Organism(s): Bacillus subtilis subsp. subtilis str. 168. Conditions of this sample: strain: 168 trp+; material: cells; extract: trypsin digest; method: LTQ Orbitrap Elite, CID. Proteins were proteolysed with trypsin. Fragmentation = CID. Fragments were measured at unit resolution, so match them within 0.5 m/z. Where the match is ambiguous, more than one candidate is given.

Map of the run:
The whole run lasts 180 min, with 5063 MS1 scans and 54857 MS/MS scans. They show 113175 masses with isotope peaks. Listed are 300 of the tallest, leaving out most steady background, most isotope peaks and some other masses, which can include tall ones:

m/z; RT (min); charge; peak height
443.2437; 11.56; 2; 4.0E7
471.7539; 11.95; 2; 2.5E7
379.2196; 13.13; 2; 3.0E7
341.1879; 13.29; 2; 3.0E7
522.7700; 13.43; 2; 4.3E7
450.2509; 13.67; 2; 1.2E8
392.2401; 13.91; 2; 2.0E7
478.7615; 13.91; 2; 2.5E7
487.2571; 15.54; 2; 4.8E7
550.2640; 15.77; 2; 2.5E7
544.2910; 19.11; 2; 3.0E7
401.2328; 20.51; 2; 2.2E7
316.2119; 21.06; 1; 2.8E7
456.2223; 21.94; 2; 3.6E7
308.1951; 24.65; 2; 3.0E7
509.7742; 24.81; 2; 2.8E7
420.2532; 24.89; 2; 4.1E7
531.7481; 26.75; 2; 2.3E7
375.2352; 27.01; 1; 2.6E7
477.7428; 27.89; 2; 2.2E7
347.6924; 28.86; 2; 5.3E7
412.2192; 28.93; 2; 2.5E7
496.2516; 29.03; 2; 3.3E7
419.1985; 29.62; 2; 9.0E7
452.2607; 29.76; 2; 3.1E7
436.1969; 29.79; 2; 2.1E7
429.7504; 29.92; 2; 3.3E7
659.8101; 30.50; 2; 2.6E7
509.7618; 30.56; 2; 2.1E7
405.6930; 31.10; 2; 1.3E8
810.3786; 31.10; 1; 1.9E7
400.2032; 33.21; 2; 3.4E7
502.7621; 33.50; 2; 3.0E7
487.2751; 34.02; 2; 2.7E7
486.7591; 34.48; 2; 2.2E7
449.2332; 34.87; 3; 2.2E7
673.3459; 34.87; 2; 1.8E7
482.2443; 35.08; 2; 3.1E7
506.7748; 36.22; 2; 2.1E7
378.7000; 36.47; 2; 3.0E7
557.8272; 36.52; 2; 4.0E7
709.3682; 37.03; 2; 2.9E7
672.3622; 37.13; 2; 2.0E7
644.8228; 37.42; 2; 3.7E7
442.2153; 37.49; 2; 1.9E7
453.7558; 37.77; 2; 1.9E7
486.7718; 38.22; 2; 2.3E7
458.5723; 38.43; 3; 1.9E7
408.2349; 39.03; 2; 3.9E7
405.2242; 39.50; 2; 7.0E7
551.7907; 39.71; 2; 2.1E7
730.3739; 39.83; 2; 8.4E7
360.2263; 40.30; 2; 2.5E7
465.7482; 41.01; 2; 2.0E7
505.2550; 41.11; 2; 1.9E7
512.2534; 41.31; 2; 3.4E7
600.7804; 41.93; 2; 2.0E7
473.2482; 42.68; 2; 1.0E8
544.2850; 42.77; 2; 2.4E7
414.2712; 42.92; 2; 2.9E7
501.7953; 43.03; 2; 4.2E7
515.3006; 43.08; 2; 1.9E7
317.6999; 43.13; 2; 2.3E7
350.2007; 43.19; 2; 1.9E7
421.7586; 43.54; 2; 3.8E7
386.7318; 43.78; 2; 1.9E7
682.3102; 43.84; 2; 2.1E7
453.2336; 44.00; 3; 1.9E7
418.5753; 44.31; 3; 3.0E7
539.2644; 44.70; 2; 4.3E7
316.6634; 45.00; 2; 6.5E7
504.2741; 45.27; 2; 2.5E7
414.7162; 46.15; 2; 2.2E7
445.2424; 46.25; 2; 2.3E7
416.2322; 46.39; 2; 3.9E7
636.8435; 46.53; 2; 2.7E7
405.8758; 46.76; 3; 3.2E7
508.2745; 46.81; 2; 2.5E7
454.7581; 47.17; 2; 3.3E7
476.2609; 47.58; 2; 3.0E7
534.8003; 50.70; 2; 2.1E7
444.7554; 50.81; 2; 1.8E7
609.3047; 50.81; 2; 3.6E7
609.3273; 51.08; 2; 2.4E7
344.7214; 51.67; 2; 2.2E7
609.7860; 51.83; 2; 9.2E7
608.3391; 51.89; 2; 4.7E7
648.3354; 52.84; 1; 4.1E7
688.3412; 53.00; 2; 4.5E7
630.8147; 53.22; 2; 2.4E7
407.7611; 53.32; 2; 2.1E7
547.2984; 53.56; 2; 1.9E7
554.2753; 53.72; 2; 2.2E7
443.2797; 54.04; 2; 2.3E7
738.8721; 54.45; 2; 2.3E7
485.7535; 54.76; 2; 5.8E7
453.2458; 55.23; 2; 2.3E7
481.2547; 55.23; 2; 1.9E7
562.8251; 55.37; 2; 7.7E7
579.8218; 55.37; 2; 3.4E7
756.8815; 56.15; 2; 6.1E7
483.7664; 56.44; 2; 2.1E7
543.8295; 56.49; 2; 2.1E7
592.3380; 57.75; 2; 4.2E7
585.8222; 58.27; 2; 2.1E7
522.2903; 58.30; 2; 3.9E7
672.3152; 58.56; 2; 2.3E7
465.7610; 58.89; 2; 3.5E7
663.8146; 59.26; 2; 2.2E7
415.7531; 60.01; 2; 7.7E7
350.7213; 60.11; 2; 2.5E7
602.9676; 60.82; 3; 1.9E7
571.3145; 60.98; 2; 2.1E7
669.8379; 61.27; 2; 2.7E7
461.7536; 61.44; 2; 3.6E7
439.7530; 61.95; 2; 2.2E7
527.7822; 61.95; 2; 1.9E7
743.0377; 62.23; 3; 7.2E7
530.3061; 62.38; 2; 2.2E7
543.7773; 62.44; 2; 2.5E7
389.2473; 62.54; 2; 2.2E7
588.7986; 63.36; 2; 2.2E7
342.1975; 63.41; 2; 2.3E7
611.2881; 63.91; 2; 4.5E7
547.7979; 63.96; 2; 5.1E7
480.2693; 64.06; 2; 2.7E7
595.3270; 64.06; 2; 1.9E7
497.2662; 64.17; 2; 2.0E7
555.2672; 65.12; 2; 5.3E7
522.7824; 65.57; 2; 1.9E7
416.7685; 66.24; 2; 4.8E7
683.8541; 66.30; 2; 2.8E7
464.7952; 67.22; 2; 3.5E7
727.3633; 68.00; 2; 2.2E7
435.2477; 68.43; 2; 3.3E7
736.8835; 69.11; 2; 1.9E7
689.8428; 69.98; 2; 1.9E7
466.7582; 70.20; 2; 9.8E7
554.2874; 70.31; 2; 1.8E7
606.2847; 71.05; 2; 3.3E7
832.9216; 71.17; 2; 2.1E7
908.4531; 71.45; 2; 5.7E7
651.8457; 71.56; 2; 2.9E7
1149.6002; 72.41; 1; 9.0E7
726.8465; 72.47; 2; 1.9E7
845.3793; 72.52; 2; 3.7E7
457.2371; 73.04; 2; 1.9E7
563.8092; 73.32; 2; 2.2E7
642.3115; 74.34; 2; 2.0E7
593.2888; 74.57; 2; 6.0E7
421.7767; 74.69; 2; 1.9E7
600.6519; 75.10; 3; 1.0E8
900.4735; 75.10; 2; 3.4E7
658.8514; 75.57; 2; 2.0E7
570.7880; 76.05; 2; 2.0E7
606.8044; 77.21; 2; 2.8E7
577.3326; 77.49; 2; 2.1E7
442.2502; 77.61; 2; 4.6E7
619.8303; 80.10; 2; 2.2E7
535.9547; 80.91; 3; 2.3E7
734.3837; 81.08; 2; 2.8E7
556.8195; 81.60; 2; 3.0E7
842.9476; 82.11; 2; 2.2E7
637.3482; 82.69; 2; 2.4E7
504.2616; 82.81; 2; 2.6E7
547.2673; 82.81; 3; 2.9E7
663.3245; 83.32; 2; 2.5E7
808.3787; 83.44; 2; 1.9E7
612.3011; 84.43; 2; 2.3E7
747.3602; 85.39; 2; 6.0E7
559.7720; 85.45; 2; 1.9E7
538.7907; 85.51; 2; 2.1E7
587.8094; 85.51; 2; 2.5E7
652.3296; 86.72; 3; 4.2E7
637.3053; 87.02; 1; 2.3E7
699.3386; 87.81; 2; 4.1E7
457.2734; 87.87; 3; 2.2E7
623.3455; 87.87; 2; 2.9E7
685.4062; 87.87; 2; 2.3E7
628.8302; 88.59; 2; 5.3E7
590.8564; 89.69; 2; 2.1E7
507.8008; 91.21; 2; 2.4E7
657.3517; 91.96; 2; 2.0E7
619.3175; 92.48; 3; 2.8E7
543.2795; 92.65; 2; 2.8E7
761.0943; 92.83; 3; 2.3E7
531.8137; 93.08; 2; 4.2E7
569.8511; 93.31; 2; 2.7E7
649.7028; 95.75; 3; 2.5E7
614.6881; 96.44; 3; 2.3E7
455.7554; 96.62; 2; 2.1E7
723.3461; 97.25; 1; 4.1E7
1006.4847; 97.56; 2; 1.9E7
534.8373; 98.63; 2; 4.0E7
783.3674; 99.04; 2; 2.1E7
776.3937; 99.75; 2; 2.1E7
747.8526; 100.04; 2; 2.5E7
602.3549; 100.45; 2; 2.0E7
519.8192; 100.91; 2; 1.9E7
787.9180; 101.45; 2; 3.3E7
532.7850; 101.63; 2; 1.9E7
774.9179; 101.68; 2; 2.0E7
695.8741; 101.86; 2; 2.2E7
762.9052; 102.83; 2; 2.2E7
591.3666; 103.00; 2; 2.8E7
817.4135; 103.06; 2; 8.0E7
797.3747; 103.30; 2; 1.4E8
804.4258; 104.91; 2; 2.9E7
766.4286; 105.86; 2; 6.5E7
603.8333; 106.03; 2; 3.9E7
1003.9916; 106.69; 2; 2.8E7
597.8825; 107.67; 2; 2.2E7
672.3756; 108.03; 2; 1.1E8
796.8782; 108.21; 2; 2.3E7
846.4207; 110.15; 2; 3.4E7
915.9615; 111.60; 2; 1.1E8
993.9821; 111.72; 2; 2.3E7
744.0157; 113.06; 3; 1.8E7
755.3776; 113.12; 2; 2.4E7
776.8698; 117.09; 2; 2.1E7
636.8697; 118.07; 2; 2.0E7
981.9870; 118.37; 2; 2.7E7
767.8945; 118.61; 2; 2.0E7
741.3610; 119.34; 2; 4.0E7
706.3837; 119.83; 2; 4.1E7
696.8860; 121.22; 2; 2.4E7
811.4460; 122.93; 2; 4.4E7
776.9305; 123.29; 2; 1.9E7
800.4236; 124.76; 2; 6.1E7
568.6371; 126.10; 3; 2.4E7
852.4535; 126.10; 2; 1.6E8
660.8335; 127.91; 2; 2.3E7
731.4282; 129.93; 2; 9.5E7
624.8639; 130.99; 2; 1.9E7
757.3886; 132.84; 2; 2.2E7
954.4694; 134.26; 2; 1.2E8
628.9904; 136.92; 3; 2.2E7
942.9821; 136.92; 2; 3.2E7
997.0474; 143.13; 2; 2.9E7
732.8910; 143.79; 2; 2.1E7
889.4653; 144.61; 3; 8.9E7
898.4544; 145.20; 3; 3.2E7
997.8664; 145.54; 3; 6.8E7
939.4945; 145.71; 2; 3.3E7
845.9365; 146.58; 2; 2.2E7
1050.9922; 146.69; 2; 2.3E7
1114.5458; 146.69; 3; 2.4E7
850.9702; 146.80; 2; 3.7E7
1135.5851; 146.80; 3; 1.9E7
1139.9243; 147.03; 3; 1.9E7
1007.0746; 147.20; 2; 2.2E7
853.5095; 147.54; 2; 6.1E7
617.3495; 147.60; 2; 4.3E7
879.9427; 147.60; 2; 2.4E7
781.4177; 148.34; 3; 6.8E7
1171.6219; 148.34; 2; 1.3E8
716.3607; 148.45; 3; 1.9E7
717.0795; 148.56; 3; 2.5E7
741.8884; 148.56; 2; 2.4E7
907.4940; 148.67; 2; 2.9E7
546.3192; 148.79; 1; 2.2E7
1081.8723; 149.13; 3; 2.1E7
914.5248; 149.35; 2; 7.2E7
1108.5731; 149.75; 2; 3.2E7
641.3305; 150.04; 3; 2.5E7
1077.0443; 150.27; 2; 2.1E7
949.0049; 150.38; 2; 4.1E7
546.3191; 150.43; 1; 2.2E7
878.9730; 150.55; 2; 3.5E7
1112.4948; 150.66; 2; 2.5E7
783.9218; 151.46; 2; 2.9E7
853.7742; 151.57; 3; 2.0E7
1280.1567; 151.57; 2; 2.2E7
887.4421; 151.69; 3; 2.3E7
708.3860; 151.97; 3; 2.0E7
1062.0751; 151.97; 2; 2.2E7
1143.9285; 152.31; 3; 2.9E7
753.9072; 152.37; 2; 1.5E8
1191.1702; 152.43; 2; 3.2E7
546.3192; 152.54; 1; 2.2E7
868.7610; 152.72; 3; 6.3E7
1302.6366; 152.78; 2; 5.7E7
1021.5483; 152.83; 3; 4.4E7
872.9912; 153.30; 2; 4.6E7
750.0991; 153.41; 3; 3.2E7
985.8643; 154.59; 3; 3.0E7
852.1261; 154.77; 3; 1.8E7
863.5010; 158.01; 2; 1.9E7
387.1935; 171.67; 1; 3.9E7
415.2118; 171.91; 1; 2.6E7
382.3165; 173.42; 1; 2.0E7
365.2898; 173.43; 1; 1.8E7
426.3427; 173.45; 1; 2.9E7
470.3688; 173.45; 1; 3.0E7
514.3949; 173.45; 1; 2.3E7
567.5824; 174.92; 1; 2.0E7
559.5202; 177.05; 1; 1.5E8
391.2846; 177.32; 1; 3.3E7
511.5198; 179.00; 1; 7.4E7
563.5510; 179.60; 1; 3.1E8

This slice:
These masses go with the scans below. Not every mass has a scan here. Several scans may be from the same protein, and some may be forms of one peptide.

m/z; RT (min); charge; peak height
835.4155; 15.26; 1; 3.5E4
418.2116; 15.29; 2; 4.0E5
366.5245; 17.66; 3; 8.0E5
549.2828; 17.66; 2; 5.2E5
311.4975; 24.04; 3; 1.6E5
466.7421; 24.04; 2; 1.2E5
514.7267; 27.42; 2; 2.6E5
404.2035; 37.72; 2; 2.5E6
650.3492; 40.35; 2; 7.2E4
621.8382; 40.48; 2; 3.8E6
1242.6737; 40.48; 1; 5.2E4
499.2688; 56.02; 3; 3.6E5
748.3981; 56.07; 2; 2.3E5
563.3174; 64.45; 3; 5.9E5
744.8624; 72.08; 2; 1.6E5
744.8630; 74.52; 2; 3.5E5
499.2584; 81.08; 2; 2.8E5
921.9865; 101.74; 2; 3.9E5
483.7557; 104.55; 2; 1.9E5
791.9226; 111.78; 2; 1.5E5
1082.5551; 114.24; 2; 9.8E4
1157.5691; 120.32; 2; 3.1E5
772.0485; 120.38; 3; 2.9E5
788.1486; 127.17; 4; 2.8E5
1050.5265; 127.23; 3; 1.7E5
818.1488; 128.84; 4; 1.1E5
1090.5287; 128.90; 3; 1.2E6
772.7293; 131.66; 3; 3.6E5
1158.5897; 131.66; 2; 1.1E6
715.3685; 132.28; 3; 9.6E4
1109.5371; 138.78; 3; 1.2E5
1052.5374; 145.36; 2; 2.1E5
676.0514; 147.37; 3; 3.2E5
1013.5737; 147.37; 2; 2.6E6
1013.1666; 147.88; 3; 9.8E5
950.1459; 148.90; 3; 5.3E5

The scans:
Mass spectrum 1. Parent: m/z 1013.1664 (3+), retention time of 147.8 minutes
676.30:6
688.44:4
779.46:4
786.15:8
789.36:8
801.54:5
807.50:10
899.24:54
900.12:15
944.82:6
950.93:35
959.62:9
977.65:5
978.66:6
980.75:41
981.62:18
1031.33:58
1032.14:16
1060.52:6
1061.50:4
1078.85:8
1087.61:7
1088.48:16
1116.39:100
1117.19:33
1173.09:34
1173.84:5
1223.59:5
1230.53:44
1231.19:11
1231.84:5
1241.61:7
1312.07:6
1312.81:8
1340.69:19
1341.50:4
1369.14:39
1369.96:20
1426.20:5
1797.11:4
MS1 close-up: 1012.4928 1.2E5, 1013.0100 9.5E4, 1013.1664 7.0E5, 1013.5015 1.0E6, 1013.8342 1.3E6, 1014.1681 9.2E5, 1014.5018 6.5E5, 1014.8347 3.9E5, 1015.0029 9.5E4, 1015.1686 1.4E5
Suggested sequence: GMIGGYDLGLTYPELDC[Carbamidomethyl]HMLIAVTELR [high, 90%]
Peak annotations: 1116.39 [y19^2], 1031.33 [y17^2], 899.24 [y15^2], 1230.53 [y21^2], 980.75 [y16^2], 1369.14 [y24^2], 950.93 [y25^3], 1173.09 [y20^2], 807.50 [b8], 959.62 [b10-H2O], 789.36 [b8-H2O], 786.15 [y13^2], 1087.61 [y18^2], 1241.61 [b12], 676.30 [b7-H2O], 1312.07 [y22^2], 1060.52 [b11-H2O], 1223.59 [b12-H2O], 801.54 [y7], 977.65 [b10], 779.46 [a8], 688.44 [y6], 1797.11 [y15], 1061.50 [b11-H2O M+1]

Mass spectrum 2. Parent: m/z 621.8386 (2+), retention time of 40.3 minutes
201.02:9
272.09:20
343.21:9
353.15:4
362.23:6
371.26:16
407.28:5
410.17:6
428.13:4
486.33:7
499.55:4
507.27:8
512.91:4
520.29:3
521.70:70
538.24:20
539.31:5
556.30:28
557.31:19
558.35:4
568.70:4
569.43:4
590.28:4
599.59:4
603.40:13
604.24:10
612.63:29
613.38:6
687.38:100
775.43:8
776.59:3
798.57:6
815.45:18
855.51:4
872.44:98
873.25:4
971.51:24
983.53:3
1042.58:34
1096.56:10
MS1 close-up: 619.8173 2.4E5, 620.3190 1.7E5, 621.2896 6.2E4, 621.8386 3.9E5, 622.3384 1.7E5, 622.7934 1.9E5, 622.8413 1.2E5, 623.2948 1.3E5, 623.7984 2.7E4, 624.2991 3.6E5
Suggested sequence: TVAVGQPSDQLK [very high, 99%]
Peak annotations: 687.38 [y6], 872.44 [y8], 521.70 [y10^2], 1042.58 [y10], 612.63 [precursor-H2O^2], 556.30 [b6], 971.51 [y9], 272.09 [b3], 538.24 [b6-H2O], 815.45 [y7], 371.26 [b4], 1096.56 [b11], 343.21 [a4], 201.02 [b2], 410.17 [b5-H2O], 353.15 [b4-H2O], 873.25 [y8 M+1], 512.91 [y10-H2O^2], 590.28 [y5], 983.53 [b10]

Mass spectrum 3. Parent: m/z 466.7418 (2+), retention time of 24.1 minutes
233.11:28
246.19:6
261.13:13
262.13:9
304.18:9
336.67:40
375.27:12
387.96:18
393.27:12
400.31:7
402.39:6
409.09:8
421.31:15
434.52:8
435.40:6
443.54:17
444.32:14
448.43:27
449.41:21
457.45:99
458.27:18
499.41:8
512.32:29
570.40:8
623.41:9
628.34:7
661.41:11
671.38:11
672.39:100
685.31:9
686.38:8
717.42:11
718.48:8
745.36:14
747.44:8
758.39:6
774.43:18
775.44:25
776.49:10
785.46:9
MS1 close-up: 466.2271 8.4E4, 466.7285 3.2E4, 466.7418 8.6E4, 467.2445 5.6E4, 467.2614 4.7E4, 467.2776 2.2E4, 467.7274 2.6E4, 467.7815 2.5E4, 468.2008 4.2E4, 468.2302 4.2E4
Suggested sequence: FIC[Carbamidomethyl]HLSR [very high, 99%]
Peak annotations: 672.39 [y5], 457.45 [precursor-H2O^2], 336.67 [y5^2], 512.32 [y4], 233.11 [a2], 421.31 [b3], 261.13 [b2], 393.27 [a3], 375.27 [y3], 671.38 [b5], 785.46 [y6], 758.39 [b6]

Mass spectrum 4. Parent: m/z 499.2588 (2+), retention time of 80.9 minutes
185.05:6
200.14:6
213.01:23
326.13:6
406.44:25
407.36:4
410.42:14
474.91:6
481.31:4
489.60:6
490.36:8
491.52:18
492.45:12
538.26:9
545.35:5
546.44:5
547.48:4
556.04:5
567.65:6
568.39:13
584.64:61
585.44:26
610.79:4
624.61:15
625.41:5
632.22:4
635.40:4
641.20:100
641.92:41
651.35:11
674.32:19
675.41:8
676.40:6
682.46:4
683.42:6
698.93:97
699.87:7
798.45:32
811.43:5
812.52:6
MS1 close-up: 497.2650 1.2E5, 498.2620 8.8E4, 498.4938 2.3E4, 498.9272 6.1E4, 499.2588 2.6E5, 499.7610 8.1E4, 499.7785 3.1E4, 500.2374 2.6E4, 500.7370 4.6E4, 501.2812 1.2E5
Suggested sequence: [Carbamidomethyl]-AAFITDFR [very low, 35%]
Peak annotations: 798.45 [y6], 651.35 [y5], 538.26 [y4], 490.36 [precursor-H2O^2], 200.14 [b2]

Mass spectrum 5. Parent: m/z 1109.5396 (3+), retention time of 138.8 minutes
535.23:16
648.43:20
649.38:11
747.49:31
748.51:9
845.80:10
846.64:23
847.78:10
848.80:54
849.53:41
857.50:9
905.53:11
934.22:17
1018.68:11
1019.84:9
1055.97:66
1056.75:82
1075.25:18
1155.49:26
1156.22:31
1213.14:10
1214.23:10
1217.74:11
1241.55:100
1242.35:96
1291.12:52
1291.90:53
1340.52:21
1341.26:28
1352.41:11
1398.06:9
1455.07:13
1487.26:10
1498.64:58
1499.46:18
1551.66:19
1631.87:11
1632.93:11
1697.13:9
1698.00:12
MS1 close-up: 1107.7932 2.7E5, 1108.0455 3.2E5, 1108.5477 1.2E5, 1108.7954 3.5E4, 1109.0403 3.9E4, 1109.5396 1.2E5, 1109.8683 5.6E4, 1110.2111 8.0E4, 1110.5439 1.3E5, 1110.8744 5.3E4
Suggested sequence: [Carbamidomethyl]-FQSDIVVGDAQPFGIPSAYGGPHC[Carbamidomethyl]GFFAVTK [very low, 35%]
Peak annotations: 1241.55 [y24^2], 1055.97 [y20^2], 848.80 [y16^2], 1291.12 [y25^2], 747.49 [b6], 1155.49 [y22^2], 846.64 [b7], 1340.52 [y26^2], 648.43 [b5], 535.23 [b4], 1217.74 [b11], 1018.68 [b9], 1632.93 [b15 M+1], 1631.87 [b15], 847.78 [b7 M+1], 748.51 [b6 M+1]

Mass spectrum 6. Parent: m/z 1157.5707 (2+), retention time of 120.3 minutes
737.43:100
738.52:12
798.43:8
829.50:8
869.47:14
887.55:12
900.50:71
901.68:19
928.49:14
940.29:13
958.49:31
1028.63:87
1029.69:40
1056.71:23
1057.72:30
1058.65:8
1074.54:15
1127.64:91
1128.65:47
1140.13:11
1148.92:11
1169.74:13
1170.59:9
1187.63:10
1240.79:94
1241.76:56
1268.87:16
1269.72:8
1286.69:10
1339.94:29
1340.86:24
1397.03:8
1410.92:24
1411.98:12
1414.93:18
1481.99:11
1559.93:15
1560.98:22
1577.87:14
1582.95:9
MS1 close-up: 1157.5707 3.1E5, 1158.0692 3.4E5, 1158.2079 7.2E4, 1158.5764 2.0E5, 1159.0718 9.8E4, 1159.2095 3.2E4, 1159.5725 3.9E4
Suggested sequence: QTVC[Carbamidomethyl]ENTAAVIVQYPNFFGR [high, 90%]
Peak annotations: 737.43 [y6], 1240.79 [y10], 1127.64 [y9], 1028.63 [y8], 900.50 [y7], 1241.76 [y10 M+1], 1128.65 [y9 M+1], 1029.69 [y8 M+1], 958.49 [b9-NH3], 1057.72 [b10-NH3], 1339.94 [y11], 1410.92 [y12], 1340.86 [y11 M+1], 1056.71 [b10-H2O], 1560.98 [b14-NH3], 901.68 [y7 M+1], 1414.93 [b13], 1268.87 [b12-H2O], 1074.54 [b10], 1559.93 [b14-H2O], 1577.87 [b14], 1169.74 [b11-H2O], 738.52 [y6 M+1], 887.55 [b8-NH3], 1411.98 [y12 M+1], 1148.92 [precursor-H2O^2], 1481.99 [y13], 1286.69 [b12], 1187.63 [b11], 1582.95 [y14], 1170.59 [b11-H2O M+1], 1058.65 [b10-NH3 M+1], 1397.03 [b13-H2O]

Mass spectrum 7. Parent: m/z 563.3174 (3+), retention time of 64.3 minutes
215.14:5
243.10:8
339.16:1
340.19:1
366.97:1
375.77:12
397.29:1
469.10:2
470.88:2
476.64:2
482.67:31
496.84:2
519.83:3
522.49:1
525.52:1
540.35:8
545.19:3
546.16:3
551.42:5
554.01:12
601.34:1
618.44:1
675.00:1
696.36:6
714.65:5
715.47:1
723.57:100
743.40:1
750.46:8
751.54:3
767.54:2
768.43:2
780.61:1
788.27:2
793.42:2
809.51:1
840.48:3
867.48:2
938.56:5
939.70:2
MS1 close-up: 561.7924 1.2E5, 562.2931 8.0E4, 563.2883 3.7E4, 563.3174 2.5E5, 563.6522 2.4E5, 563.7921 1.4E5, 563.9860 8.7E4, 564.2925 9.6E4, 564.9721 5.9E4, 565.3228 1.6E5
Suggested sequence: IEPLKDIEPIAHQGK [very high, 99%]
Peak annotations: 723.57 [y13^2], 482.67 [y13^3], 375.77 [y7^2], 554.01 [y10^2], 243.10 [b2], 540.35 [y5], 750.46 [y7], 696.36 [b6], 215.14 [a2], 938.56 [b8], 751.54 [y7 M+1], 496.84 [y9^2], 939.70 [b8 M+1], 809.51 [b7]

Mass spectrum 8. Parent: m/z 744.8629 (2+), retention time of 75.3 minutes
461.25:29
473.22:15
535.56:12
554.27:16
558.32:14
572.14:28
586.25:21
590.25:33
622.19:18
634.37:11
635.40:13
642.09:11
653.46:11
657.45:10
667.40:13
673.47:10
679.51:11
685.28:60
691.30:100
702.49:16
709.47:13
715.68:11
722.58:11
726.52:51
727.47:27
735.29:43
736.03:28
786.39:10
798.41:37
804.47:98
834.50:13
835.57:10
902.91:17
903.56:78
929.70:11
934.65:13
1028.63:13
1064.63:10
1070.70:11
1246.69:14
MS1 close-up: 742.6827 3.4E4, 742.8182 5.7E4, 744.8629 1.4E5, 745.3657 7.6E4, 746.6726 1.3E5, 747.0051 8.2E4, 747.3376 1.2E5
Suggested sequence: IEDDIVITEN[Deamidated]GNR [moderate, 75%] or IEDDIVITENGN[Deamidated]R [very low, 20%]
These differ only in where the modification sits.
Peak annotations, assuming the first: 691.30 [y6], 804.47 [y7], 903.56 [y8], 685.28 [b6], 798.41 [b7], 590.25 [y5], 461.25 [y4], 736.03 [precursor-H2O^2], 586.25 [b5], 473.22 [b4], 1246.69 [y11], 558.32 [a5], 1028.63 [b9], 667.40 [b6-H2O], 786.39 [y7-H2O]

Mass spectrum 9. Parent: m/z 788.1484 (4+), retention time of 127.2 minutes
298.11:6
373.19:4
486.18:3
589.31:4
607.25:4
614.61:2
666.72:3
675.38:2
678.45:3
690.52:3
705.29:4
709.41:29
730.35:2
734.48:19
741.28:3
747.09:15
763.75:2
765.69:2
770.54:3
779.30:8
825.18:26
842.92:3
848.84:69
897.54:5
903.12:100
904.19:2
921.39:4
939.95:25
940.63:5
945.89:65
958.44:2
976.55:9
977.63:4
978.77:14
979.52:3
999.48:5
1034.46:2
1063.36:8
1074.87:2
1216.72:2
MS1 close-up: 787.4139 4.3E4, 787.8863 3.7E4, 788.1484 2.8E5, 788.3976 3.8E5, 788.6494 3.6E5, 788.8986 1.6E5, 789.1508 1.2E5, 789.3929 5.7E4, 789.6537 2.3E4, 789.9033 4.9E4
Suggested sequence: DTVQYASFLGAGVYDHYQPVIVDHVISR [high, 90%]
Peak annotations: 903.12 [y24^3], 848.84 [y23^3], 945.89 [y25^3], 709.41 [y6-NH3 or y19^3], 825.18 [y22^3 or y7], 939.95 [y25-NH3^3 or y25-H2O^3], 747.09 [y20^3], 978.77 [y26^3], 1063.36 [y19^2], 298.11 [b3-H2O], 607.25 [b5], 589.31 [b5-H2O], 678.45 [b6], 1034.46 [y18^2]

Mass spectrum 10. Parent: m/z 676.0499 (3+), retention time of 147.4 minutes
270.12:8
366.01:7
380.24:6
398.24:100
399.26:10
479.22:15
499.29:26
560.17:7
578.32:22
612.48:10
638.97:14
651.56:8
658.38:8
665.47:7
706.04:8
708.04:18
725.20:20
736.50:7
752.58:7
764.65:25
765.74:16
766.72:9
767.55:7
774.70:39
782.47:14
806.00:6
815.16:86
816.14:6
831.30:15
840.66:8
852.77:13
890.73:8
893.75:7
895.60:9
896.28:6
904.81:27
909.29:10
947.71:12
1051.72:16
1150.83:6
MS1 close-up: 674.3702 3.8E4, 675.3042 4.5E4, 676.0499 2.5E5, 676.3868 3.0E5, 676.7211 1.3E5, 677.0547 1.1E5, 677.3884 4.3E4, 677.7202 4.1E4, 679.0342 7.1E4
Suggested sequence: SMFIVSANPLALGLLTPPGK [very high, 99%]
Peak annotations: 398.24 [y4], 815.16 [b16^2], 774.70 [y16^2], 904.81 [y18^2], 499.29 [y5], 764.65 [b15^2], 578.32 [b5], 725.20 [y15^2], 708.04 [b14^2], 479.22 [b4], 831.30 [y17^2], 782.47 [y8], 612.48 [y6], 399.26 [y4 M+1], 895.60 [y9], 651.56 [b13^2], 366.01 [b3], 665.47 [b6], 736.50 [b7], 806.00 [b16-H2O^2], 380.24 [y4-H2O]

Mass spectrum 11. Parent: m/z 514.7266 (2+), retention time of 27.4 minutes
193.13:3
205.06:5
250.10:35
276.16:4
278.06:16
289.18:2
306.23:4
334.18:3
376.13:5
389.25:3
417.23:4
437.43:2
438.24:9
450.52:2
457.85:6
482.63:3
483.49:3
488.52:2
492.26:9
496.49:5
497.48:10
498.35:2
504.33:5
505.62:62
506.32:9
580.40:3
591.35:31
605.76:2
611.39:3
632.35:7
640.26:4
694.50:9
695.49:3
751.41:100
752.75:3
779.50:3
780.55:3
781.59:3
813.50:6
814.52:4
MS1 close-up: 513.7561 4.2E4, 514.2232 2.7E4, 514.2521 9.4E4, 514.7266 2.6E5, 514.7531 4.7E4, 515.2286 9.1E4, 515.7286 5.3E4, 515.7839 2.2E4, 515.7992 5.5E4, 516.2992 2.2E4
Suggested sequence: [Carbamidomethyl]-GYC[Carbamidomethyl]SDITR [moderate, 80%]
Peak annotations: 751.41 [y6], 505.62 [precursor-H2O^2], 250.10 [a2], 591.35 [y5], 278.06 [b2], 438.24 [b3], 457.85 [y7^2], 504.33 [y4], 276.16 [y2], 640.26 [b5], 389.25 [y3]

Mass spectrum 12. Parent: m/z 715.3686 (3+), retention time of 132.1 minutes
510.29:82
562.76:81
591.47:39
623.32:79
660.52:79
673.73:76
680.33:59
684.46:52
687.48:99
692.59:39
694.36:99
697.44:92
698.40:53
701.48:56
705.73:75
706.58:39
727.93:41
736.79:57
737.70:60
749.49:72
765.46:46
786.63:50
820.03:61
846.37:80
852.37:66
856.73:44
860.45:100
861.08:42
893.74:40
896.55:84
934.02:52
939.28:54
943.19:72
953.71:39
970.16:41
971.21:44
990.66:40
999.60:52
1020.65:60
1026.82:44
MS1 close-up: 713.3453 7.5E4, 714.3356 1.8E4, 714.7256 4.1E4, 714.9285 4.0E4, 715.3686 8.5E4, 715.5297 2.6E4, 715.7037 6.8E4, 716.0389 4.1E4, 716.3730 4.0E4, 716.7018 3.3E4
Suggested sequence: KAGLTVMFDGPMFNEFVIK [very high, 99%]
Peak annotations: 896.55 [y7], 562.76 [y9^2], 749.49 [y6], 943.19 [b17^2], 820.03 [b15^2], 1020.65 [b10], 701.48 [b7], 999.60 [b18^2], 893.74 [b16^2], 591.47 [y10^2]

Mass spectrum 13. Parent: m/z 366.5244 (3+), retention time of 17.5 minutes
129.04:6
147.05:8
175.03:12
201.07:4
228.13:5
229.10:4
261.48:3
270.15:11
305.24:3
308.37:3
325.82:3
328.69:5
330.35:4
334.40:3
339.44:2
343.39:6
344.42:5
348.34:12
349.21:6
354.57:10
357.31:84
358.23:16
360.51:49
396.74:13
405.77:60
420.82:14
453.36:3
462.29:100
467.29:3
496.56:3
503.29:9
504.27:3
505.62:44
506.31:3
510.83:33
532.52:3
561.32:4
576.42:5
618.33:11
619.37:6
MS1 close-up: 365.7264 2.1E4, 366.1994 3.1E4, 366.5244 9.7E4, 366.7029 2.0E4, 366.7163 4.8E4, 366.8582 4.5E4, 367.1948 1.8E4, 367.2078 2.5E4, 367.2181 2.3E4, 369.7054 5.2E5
Suggested sequence: SSLPHGVASDK [very high, 99%]
Peak annotations: 462.29 [y9^2], 357.31 [y7^2], 405.77 [y8^2], 360.51 [precursor-H2O^3], 505.62 [y10^2], 396.74 [y8-H2O^2], 175.03 [b2], 348.34 [y7-H2O^2], 270.15 [b3-H2O], 147.05 [y1 or a2], 576.42 [y6], 561.32 [b6-H2O]

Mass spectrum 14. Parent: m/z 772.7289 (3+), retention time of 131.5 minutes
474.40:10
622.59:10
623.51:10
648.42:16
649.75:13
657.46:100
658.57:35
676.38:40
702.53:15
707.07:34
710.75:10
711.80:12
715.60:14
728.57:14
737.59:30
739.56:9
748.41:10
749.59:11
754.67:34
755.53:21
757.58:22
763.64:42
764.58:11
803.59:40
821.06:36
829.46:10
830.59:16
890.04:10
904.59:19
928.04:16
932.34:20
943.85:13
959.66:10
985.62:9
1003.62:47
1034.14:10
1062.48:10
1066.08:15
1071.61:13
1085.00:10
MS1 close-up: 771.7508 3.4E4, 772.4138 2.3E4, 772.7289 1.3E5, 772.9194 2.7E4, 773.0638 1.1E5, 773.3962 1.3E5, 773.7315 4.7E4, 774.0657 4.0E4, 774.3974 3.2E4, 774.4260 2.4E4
Suggested sequence: GQYIDVVEVPAADGVTDLDALR [high, 90%]
Peak annotations: 657.46 [y13^2], 1003.62 [b9], 803.59 [y7], 676.38 [b6], 821.06 [y16^2], 707.07 [y14^2], 757.58 [b15^2 or b7-H2O], 904.59 [b8], 648.42 [a6 or y13-H2O^2], 928.04 [y18^2], 1066.08 [y20^2], 702.53 [y6], 1071.61 [b21^2], 474.40 [y4], 959.66 [y9], 985.62 [b9-H2O]

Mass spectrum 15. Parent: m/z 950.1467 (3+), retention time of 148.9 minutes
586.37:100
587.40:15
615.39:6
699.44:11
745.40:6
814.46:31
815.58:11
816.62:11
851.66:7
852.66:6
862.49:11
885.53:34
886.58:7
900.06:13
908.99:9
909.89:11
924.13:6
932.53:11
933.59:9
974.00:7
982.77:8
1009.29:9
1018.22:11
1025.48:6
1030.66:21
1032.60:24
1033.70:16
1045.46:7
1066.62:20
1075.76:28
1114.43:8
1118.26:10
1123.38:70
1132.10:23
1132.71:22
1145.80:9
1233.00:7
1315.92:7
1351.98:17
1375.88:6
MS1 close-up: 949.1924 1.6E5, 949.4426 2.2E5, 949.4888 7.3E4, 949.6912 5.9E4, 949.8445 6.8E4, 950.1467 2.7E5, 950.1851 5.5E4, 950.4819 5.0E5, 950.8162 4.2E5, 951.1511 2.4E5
Suggested sequence: DKQEMLATIGVSSIDDLFADIPENVK [high, 90%]
Peak annotations: 586.37 [y5], 1123.38 [b21-H2O^2], 885.53 [y8], 814.46 [y7], 1075.76 [b20^2], 1032.60 [y9], 1132.10 [b21^2], 1030.66 [b9], 1066.62 [b20-H2O^2], 1351.98 [b25^2], 1033.70 [y9 M+1], 587.40 [y5 M+1], 900.06 [b17-H2O^2], 1018.22 [b19^2], 909.89 [y17^2], 699.44 [y6], 815.58 [y7 M+1], 908.99 [b17^2], 1145.80 [y10], 1009.29 [b19-H2O^2], 982.77 [b18^2], 886.58 [y8 M+1], 745.40 [b6], 615.39 [b5-NH3], 1375.88 [y12]

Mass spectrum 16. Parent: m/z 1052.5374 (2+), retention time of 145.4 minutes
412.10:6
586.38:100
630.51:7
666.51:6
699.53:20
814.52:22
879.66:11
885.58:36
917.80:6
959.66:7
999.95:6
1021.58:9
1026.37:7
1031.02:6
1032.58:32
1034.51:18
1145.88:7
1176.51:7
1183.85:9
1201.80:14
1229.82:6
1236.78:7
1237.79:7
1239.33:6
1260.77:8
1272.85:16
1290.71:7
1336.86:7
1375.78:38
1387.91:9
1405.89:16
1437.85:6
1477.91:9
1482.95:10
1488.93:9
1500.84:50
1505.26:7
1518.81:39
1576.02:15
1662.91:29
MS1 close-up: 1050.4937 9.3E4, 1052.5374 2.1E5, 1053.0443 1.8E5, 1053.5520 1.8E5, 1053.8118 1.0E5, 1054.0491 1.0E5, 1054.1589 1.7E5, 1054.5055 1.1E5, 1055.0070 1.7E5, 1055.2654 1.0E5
Compared with scan 15, this peptide measures about 744.36 Da lighter. The peaks in common include scan 15's y5, y6, y7, y8, y9, y10 and y12.
Suggested sequence: ATIGVSSIDDLFADIPENVK [high, 90%]
Peak annotations: 586.38 [y5], 1500.84 [b15-H2O], 1518.81 [b15], 1375.78 [y12], 885.58 [y8], 1032.58 [y9], 1662.91 [y15], 814.52 [y7], 699.53 [y6], 1405.89 [b14], 1272.85 [b13-H2O], 1576.02 [y14], 1201.80 [b12-H2O], 1387.91 [b14-H2O], 1488.93 [y13], 1260.77 [y11], 1290.71 [b13], 1145.88 [y10], 959.66 [b10]

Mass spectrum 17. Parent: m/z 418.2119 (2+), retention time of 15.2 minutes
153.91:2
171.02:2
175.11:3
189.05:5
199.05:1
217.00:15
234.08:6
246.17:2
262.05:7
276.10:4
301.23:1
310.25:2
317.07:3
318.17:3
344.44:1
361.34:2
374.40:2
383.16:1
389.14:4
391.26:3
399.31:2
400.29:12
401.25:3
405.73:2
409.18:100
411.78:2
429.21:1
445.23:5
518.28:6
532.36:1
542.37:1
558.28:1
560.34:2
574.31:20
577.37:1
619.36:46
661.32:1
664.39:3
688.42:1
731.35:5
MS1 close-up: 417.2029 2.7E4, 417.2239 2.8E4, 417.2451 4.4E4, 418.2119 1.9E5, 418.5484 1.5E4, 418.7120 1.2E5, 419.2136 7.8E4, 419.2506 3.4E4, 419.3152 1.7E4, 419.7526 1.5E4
Suggested sequence: SETELTR [very high, 99%]
Peak annotations: 409.18 [precursor-H2O^2], 619.36 [y5], 217.00 [b2], 518.28 [y4], 189.05 [a2], 731.35 [y6-NH3], 389.14 [y3], 276.10 [y2], 318.17 [b3], 175.11 [y1]

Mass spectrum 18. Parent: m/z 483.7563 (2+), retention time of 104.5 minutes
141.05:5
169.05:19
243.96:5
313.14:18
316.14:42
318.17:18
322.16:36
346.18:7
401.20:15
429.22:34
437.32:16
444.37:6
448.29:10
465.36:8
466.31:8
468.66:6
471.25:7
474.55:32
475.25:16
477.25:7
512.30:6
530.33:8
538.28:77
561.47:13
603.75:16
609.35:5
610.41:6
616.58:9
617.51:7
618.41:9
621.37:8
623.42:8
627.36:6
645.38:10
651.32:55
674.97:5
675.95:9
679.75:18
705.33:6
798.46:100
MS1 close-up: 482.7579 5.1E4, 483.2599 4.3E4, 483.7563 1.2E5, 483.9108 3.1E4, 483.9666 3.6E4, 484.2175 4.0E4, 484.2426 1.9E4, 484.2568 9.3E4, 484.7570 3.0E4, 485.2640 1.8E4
Suggested sequence: [Delta:H(2)C(2)]-AAFITDFR [moderate, 80%]
Peak annotations: 798.46 [y6], 538.28 [y4], 651.32 [y5], 316.14 [b3], 322.16 [y2], 429.22 [b4], 474.55 [precursor-H2O^2], 169.05 [b2], 437.32 [y3], 401.20 [a4], 645.38 [b6], 530.33 [b5], 627.36 [b6-H2O], 512.30 [b5-H2O], 141.05 [a2]

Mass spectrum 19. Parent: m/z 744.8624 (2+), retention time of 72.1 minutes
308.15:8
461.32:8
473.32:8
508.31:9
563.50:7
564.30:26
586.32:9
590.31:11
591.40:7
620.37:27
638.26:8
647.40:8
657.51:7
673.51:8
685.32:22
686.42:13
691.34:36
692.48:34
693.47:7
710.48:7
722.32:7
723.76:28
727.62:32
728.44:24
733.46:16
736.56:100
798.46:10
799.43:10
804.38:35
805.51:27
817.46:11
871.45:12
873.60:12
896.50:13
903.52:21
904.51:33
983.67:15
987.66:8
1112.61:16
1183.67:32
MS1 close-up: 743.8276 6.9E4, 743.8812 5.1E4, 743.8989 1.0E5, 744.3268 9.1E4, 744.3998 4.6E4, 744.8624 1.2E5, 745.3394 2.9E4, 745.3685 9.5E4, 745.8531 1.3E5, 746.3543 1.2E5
Suggested sequence: IEDDIVITEN[Deamidated]GNR [moderate, 80%] or IEDDIVITENGN[Deamidated]R [very low, 15%]
These differ only in where the modification sits.
Peak annotations, assuming the first: 691.34 [y6], 804.38 [y7], 1183.67 [b11-NH3], 685.32 [b6], 903.52 [y8], 686.42 [b6 M+1], 590.31 [y5], 798.46 [b7], 586.32 [b5], 461.32 [y4], 473.32 [b4], 657.51 [a6]

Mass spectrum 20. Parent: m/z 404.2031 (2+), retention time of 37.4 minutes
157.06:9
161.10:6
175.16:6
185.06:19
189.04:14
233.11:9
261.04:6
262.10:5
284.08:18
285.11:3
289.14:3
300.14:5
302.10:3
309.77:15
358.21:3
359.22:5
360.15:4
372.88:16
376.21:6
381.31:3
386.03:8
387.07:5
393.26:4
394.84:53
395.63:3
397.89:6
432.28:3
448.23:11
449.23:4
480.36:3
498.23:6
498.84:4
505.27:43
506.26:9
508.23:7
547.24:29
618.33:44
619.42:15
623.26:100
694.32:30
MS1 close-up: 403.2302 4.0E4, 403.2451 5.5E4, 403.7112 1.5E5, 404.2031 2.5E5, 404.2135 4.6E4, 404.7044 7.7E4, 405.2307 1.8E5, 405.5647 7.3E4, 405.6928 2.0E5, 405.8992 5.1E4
Suggested sequence: IADDAFR [high, 85%]
Peak annotations: 623.26 [y5], 394.84 [precursor-H2O^2], 694.32 [y6], 185.06 [b2], 157.06 [y1-H2O or a2], 508.23 [y4], 376.21 [y3-NH3], 175.16 [y1], 300.14 [b3], 393.26 [y3]

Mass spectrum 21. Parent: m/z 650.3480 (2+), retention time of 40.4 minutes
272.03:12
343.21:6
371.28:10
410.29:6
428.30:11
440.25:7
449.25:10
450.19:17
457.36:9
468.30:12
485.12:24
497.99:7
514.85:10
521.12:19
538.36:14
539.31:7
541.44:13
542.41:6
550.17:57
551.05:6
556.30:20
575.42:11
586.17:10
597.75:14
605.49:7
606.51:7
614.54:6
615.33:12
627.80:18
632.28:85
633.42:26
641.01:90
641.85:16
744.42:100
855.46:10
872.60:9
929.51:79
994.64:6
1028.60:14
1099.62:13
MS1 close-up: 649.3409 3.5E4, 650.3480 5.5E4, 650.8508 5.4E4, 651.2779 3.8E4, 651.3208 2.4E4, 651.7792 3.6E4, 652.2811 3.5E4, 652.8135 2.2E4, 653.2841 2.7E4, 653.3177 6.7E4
Suggested sequence: TVAVGQPSD[Carbamidomethyl]QLK [very low, 35%]
Peak annotations: 744.42 [y6], 641.01 [precursor-H2O^2], 929.51 [y8], 550.17 [y10^2], 556.30 [b6], 538.36 [b6-H2O], 1028.60 [y9], 541.44 [y10-H2O^2], 1099.62 [y10], 428.30 [b5], 371.28 [b4], 514.85 [y9^2], 855.46 [y7-NH3], 872.60 [y7], 410.29 [b5-H2O], 343.21 [a4]

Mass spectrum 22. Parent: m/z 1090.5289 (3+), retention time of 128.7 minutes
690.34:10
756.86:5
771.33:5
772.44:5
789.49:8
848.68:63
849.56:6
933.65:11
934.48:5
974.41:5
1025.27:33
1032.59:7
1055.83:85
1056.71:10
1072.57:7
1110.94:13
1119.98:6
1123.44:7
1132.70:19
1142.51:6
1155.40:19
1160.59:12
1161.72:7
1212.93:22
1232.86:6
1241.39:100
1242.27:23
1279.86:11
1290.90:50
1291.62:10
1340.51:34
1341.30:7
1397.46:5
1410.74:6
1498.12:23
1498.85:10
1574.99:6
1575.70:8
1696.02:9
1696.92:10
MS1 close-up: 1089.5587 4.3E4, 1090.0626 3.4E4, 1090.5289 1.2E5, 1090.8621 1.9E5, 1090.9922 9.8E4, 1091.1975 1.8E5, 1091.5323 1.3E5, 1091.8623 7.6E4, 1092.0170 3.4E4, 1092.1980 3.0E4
Suggested sequence: FQSDIVVGDAQPFGIPSAYGGPHC[Carbamidomethyl]GFFAVTK [high, 90%]
Peak annotations: 1241.39 [y24^2], 1055.83 [y20^2], 848.68 [y16^2], 1290.90 [y25^2], 1340.51 [y26^2], 1025.27 [b20^2], 1498.12 [y29^2], 1212.93 [y23^2], 1155.40 [y22^2], 1132.70 [a11], 1110.94 [y21-H2O^2 or y21-NH3^2], 1160.59 [b11], 1279.86 [b25^2], 933.65 [y18^2], 1696.92 [y16 M+1], 690.34 [b6], 1696.02 [y16], 789.49 [b7], 1161.72 [b11 M+1], 1032.59 [b10], 1142.51 [b11-H2O], 1574.99 [b15], 1119.98 [y21^2], 771.33 [b7-H2O]

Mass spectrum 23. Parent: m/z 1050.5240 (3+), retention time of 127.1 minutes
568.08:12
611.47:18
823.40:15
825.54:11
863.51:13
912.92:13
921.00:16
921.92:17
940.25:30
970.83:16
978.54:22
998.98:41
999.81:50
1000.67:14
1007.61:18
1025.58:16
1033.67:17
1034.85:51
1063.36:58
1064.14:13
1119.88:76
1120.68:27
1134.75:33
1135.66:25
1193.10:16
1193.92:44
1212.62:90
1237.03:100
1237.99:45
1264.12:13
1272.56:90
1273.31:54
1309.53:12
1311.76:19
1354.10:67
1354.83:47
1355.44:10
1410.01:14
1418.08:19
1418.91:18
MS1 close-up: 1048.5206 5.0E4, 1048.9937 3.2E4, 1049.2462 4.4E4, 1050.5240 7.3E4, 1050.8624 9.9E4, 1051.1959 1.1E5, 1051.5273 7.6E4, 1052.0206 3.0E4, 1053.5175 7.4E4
The same neutral mass as scan 9, at another charge and at about the same time. Shared peaks include that scan's y18^2, y19^2 and y26^3.
Suggested sequence: DTVQYASFLGAGVYDHYQPVIVDHVISR [very high, 99%]
Peak annotations: 1237.03 [y22^2], 1212.62 [b22^2], 1272.56 [y23^2], 1119.88 [y20^2], 1354.10 [y24^2], 1063.36 [y19^2], 1034.85 [y18^2], 998.98 [y17^2], 1134.75 [y10], 1135.66 [y10 M+1], 978.54 [y26^3], 1418.08 [y25^2], 611.47 [y5], 1007.61 [b9-H2O], 1193.10 [y21^2], 970.83 [y16^2], 921.00 [y15^2], 1025.58 [b9], 568.08 [y10^2], 1309.53 [b13], 825.54 [y7]

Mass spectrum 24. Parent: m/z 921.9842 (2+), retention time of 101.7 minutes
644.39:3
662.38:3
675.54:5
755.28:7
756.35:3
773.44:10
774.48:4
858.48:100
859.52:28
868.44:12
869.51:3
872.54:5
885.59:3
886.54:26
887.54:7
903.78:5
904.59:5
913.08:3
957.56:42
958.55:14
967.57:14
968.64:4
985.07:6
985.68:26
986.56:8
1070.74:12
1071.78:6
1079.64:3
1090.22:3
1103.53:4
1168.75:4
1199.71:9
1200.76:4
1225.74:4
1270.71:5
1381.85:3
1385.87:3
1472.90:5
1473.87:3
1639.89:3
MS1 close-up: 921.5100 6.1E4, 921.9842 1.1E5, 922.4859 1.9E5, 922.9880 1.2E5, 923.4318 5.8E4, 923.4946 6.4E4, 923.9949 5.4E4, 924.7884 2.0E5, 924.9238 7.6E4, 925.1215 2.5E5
Suggested sequence: SAVISDAELVPVAESVEK [very high, 99%]
Peak annotations: 858.48 [y8], 957.56 [y9], 859.52 [y8 M+1], 985.68 [b10], 886.54 [b9], 958.55 [y9 M+1], 967.57 [b10-H2O], 1070.74 [y10], 868.44 [b9-H2O], 773.44 [b8], 1199.71 [y11], 986.56 [b10 M+1], 755.28 [b8-H2O], 887.54 [b9 M+1], 1071.78 [y10 M+1], 1472.90 [y14], 1270.71 [y12], 1200.76 [y11 M+1], 774.48 [b8 M+1], 968.64 [b10-H2O M+1], 913.08 [precursor-H2O^2], 1473.87 [y14 M+1], 869.51 [b9-H2O M+1], 1385.87 [y13], 1381.85 [b14], 662.38 [y6]

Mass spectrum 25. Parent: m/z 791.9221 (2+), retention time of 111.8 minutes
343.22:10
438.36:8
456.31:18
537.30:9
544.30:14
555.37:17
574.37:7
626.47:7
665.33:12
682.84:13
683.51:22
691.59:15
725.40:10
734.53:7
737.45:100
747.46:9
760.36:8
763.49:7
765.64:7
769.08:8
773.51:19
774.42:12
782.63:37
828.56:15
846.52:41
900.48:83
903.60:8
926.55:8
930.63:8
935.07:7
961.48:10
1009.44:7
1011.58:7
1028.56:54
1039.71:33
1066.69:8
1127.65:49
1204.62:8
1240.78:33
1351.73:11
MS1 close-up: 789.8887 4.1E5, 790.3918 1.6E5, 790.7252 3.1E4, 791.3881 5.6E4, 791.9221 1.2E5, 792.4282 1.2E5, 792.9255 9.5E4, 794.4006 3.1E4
Compared with scan 6, the neutral mass is about 731.30 Da lighter. The peaks in common include that scan's y6, y7, y8, y9 and y10. Shifted by that mass: scan 6's b10 to 343.22 (b4 here), b11 to 456.31 (b5 here), b12 to 555.37 (b6 here), b13 to 683.51 (b7 here), b14 to 846.52 (b8 here).
Suggested sequence: TAAVIVQYPNFFGR [very high, 99%]
Peak annotations: 737.45 [y6], 900.48 [y7], 1028.56 [y8], 1127.65 [y9], 846.52 [b8], 782.63 [precursor-H2O^2], 1240.78 [y10], 683.51 [b7], 456.31 [b5], 555.37 [b6], 828.56 [b8-H2O], 1351.73 [b12], 343.22 [b4], 537.30 [b6-H2O], 926.55 [b9-NH3], 438.36 [b5-H2O], 1204.62 [b11], 1011.58 [y8-NH3]

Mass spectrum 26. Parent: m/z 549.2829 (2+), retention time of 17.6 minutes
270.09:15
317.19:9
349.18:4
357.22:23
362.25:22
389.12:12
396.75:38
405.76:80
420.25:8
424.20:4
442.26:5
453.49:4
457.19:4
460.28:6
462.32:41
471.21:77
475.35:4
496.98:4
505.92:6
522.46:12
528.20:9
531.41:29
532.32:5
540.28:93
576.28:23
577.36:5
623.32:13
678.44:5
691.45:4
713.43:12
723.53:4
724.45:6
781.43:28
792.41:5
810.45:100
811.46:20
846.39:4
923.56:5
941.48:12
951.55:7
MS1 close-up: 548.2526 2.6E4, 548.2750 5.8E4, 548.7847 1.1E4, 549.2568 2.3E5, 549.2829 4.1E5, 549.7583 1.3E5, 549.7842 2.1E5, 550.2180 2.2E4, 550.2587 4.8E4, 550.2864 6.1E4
The same neutral mass as scan 13, at another charge and at about the same time. Recurring here: that scan's y6, y8^2, y9^2 and y10^2.
Suggested sequence: SSLPHGVASDK [very high, 99%]
Peak annotations: 810.45 [y8], 540.28 [precursor-H2O^2], 405.76 [y8^2], 462.32 [y9^2], 396.75 [y8-H2O^2], 576.28 [y6], 357.22 [a4 or y7^2], 811.46 [y8 M+1], 270.09 [b3-H2O], 522.46 [b5], 713.43 [y7], 420.25 [y4], 951.55 [b10], 505.92 [y10^2], 678.44 [b7], 577.36 [y6 M+1], 923.56 [y9], 792.41 [y8-H2O], 349.18 [y3]

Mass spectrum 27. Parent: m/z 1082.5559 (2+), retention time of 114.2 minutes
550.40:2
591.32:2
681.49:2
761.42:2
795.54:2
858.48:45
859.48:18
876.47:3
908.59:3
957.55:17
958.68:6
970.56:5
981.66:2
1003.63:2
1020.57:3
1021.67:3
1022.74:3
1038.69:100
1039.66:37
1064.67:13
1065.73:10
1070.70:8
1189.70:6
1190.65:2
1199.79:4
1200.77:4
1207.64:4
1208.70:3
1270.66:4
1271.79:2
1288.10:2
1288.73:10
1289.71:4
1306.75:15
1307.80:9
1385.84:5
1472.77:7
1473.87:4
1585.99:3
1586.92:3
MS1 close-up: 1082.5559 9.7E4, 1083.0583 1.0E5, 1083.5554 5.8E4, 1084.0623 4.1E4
Relative to scan 24, the neutral mass is about 321.14 Da heavier. Shared peaks include that scan's y8, y9, y10, y11, y12 and y14. Moved by the same mass: that scan's b9 to 1207.64 (b12 here), b10 to 1306.75 (b13 here).
Suggested sequence: ASYSAVISDAELVPVAESVEK [very high, 99%]
Peak annotations: 858.48 [y8], 859.48 [y8 M+1], 957.55 [y9], 1306.75 [b13], 1288.73 [b13-H2O], 1307.80 [b13 M+1], 1070.70 [y10], 1472.77 [y14], 1189.70 [b12-H2O], 958.68 [y9 M+1], 1199.79 [y11], 1270.66 [y12], 1473.87 [y14 M+1], 1207.64 [b12], 1200.77 [y11 M+1], 1586.92 [y15 M+1], 876.47 [b9-H2O], 1208.70 [b12 M+1], 1585.99 [y15], 1271.79 [y12 M+1], 591.32 [y5]

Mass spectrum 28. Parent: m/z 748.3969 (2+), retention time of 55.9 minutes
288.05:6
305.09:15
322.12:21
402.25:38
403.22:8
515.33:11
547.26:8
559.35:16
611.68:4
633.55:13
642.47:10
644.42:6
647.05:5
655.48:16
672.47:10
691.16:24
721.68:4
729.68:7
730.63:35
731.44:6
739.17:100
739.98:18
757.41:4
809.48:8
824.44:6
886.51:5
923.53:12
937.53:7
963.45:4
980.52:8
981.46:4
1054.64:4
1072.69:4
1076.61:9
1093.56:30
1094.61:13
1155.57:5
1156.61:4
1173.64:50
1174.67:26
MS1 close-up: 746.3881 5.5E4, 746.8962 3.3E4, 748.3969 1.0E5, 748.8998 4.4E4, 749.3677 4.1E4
Suggested sequence: SVSEGLNHIGVVER [very high, 98%]
Peak annotations: 739.17 [precursor-H2O^2], 1093.56 [y10 or b11], 655.48 [y12^2 or y6-NH3], 559.35 [y5], 923.53 [y8], 672.47 [y6], 1076.61 [y10-NH3 or b11-NH3], 403.22 [b4 or y3], 809.48 [y7], 937.53 [b9], 824.44 [b8]

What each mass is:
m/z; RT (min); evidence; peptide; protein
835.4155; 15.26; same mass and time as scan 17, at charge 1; SETELTR; gcvPA
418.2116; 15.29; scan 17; SETELTR; gcvPA
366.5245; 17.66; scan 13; SSLPHGVASDK; yqhT
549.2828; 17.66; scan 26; SSLPHGVASDK; yqhT
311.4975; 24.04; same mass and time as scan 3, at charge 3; FIC[Carbamidomethyl]HLSR; yvyE
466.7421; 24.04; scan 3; FIC[Carbamidomethyl]HLSR; yvyE
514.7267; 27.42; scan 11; [Carbamidomethyl]-GYC[Carbamidomethyl]SDITR (uncertain); yqhT (or a close relative), if the peptide is right
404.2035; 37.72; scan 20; IADDAFR; yqhT
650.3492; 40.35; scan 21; TVAVGQPSD[Carbamidomethyl]QLK (only a guess); yqhT, if the peptide is right
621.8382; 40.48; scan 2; TVAVGQPSDQLK; yqhT
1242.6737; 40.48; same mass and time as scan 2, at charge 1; TVAVGQPSDQLK; yqhT
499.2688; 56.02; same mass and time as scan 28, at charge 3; SVSEGLNHIGVVER; yvyE
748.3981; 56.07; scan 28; SVSEGLNHIGVVER; yvyE
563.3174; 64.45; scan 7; IEPLKDIEPIAHQGK; gcvPA
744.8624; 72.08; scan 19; IEDDIVITEN[Deamidated]GNR (site uncertain); yqhT
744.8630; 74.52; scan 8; IEDDIVITEN[Deamidated]GNR (site uncertain); yqhT
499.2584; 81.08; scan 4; [Carbamidomethyl]-AAFITDFR (only a guess); yqhT, if the peptide is right
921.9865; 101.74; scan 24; SAVISDAELVPVAESVEK; yqhT
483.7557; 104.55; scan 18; [Delta:H(2)C(2)]-AAFITDFR (uncertain); yqhT, if the peptide is right
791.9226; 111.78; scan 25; TAAVIVQYPNFFGR; gcvPA
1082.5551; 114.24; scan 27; ASYSAVISDAELVPVAESVEK; yqhT
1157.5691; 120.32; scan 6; QTVC[Carbamidomethyl]ENTAAVIVQYPNFFGR; gcvPA
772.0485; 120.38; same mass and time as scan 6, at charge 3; QTVC[Carbamidomethyl]ENTAAVIVQYPNFFGR; gcvPA
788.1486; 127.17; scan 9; DTVQYASFLGAGVYDHYQPVIVDHVISR; gcvPA
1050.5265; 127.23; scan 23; DTVQYASFLGAGVYDHYQPVIVDHVISR; gcvPA
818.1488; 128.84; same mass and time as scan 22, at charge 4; FQSDIVVGDAQPFGIPSAYGGPHC[Carbamidomethyl]GFFAVTK; gcvPA
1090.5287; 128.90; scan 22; FQSDIVVGDAQPFGIPSAYGGPHC[Carbamidomethyl]GFFAVTK; gcvPA
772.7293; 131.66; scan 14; GQYIDVVEVPAADGVTDLDALR; gcvPA
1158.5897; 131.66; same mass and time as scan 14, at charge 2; GQYIDVVEVPAADGVTDLDALR; gcvPA
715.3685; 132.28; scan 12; KAGLTVMFDGPMFNEFVIK; gcvPA
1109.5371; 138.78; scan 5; [Carbamidomethyl]-FQSDIVVGDAQPFGIPSAYGGPHC[Carbamidomethyl]GFFAVTK (only a guess); gcvPA, if the peptide is right
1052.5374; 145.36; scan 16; ATIGVSSIDDLFADIPENVK; gcvPA
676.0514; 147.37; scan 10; SMFIVSANPLALGLLTPPGK; gcvPA
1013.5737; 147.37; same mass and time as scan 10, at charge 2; SMFIVSANPLALGLLTPPGK; gcvPA
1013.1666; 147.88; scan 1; GMIGGYDLGLTYPELDC[Carbamidomethyl]HMLIAVTELR; gcvPA
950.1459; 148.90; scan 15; DKQEMLATIGVSSIDDLFADIPENVK; gcvPA

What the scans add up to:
- Scans 1, 6, 7, 9, 10, 12, 14, 15, 16, 17, 22, 23 and 25: 12 peptides of Probable glycine dehydrogenase (decarboxylating) subunit 1 (gcvPA, P54376). These scans cover residues 12-37, 49-55, 66-93, 178-285, 371-389 and 405-431 of its 448 residues. Scan 5 may belong here too.
- Scans 2, 8, 13, 19, 20, 24, 26 and 27: 6 peptides of Uncharacterized peptidase YqhT (yqhT, P54518). These scans cover residues 103-123, 142-148, 191-201, 227-238 and 329-341 of its 353 residues. Scans 4, 11, 18 and 21 may belong here too.
- Scans 3 and 28: 2 peptides of IMPACT family member YvyE (yvyE, P32437). These scans cover residues 23-29 and 119-132 of its 217 residues.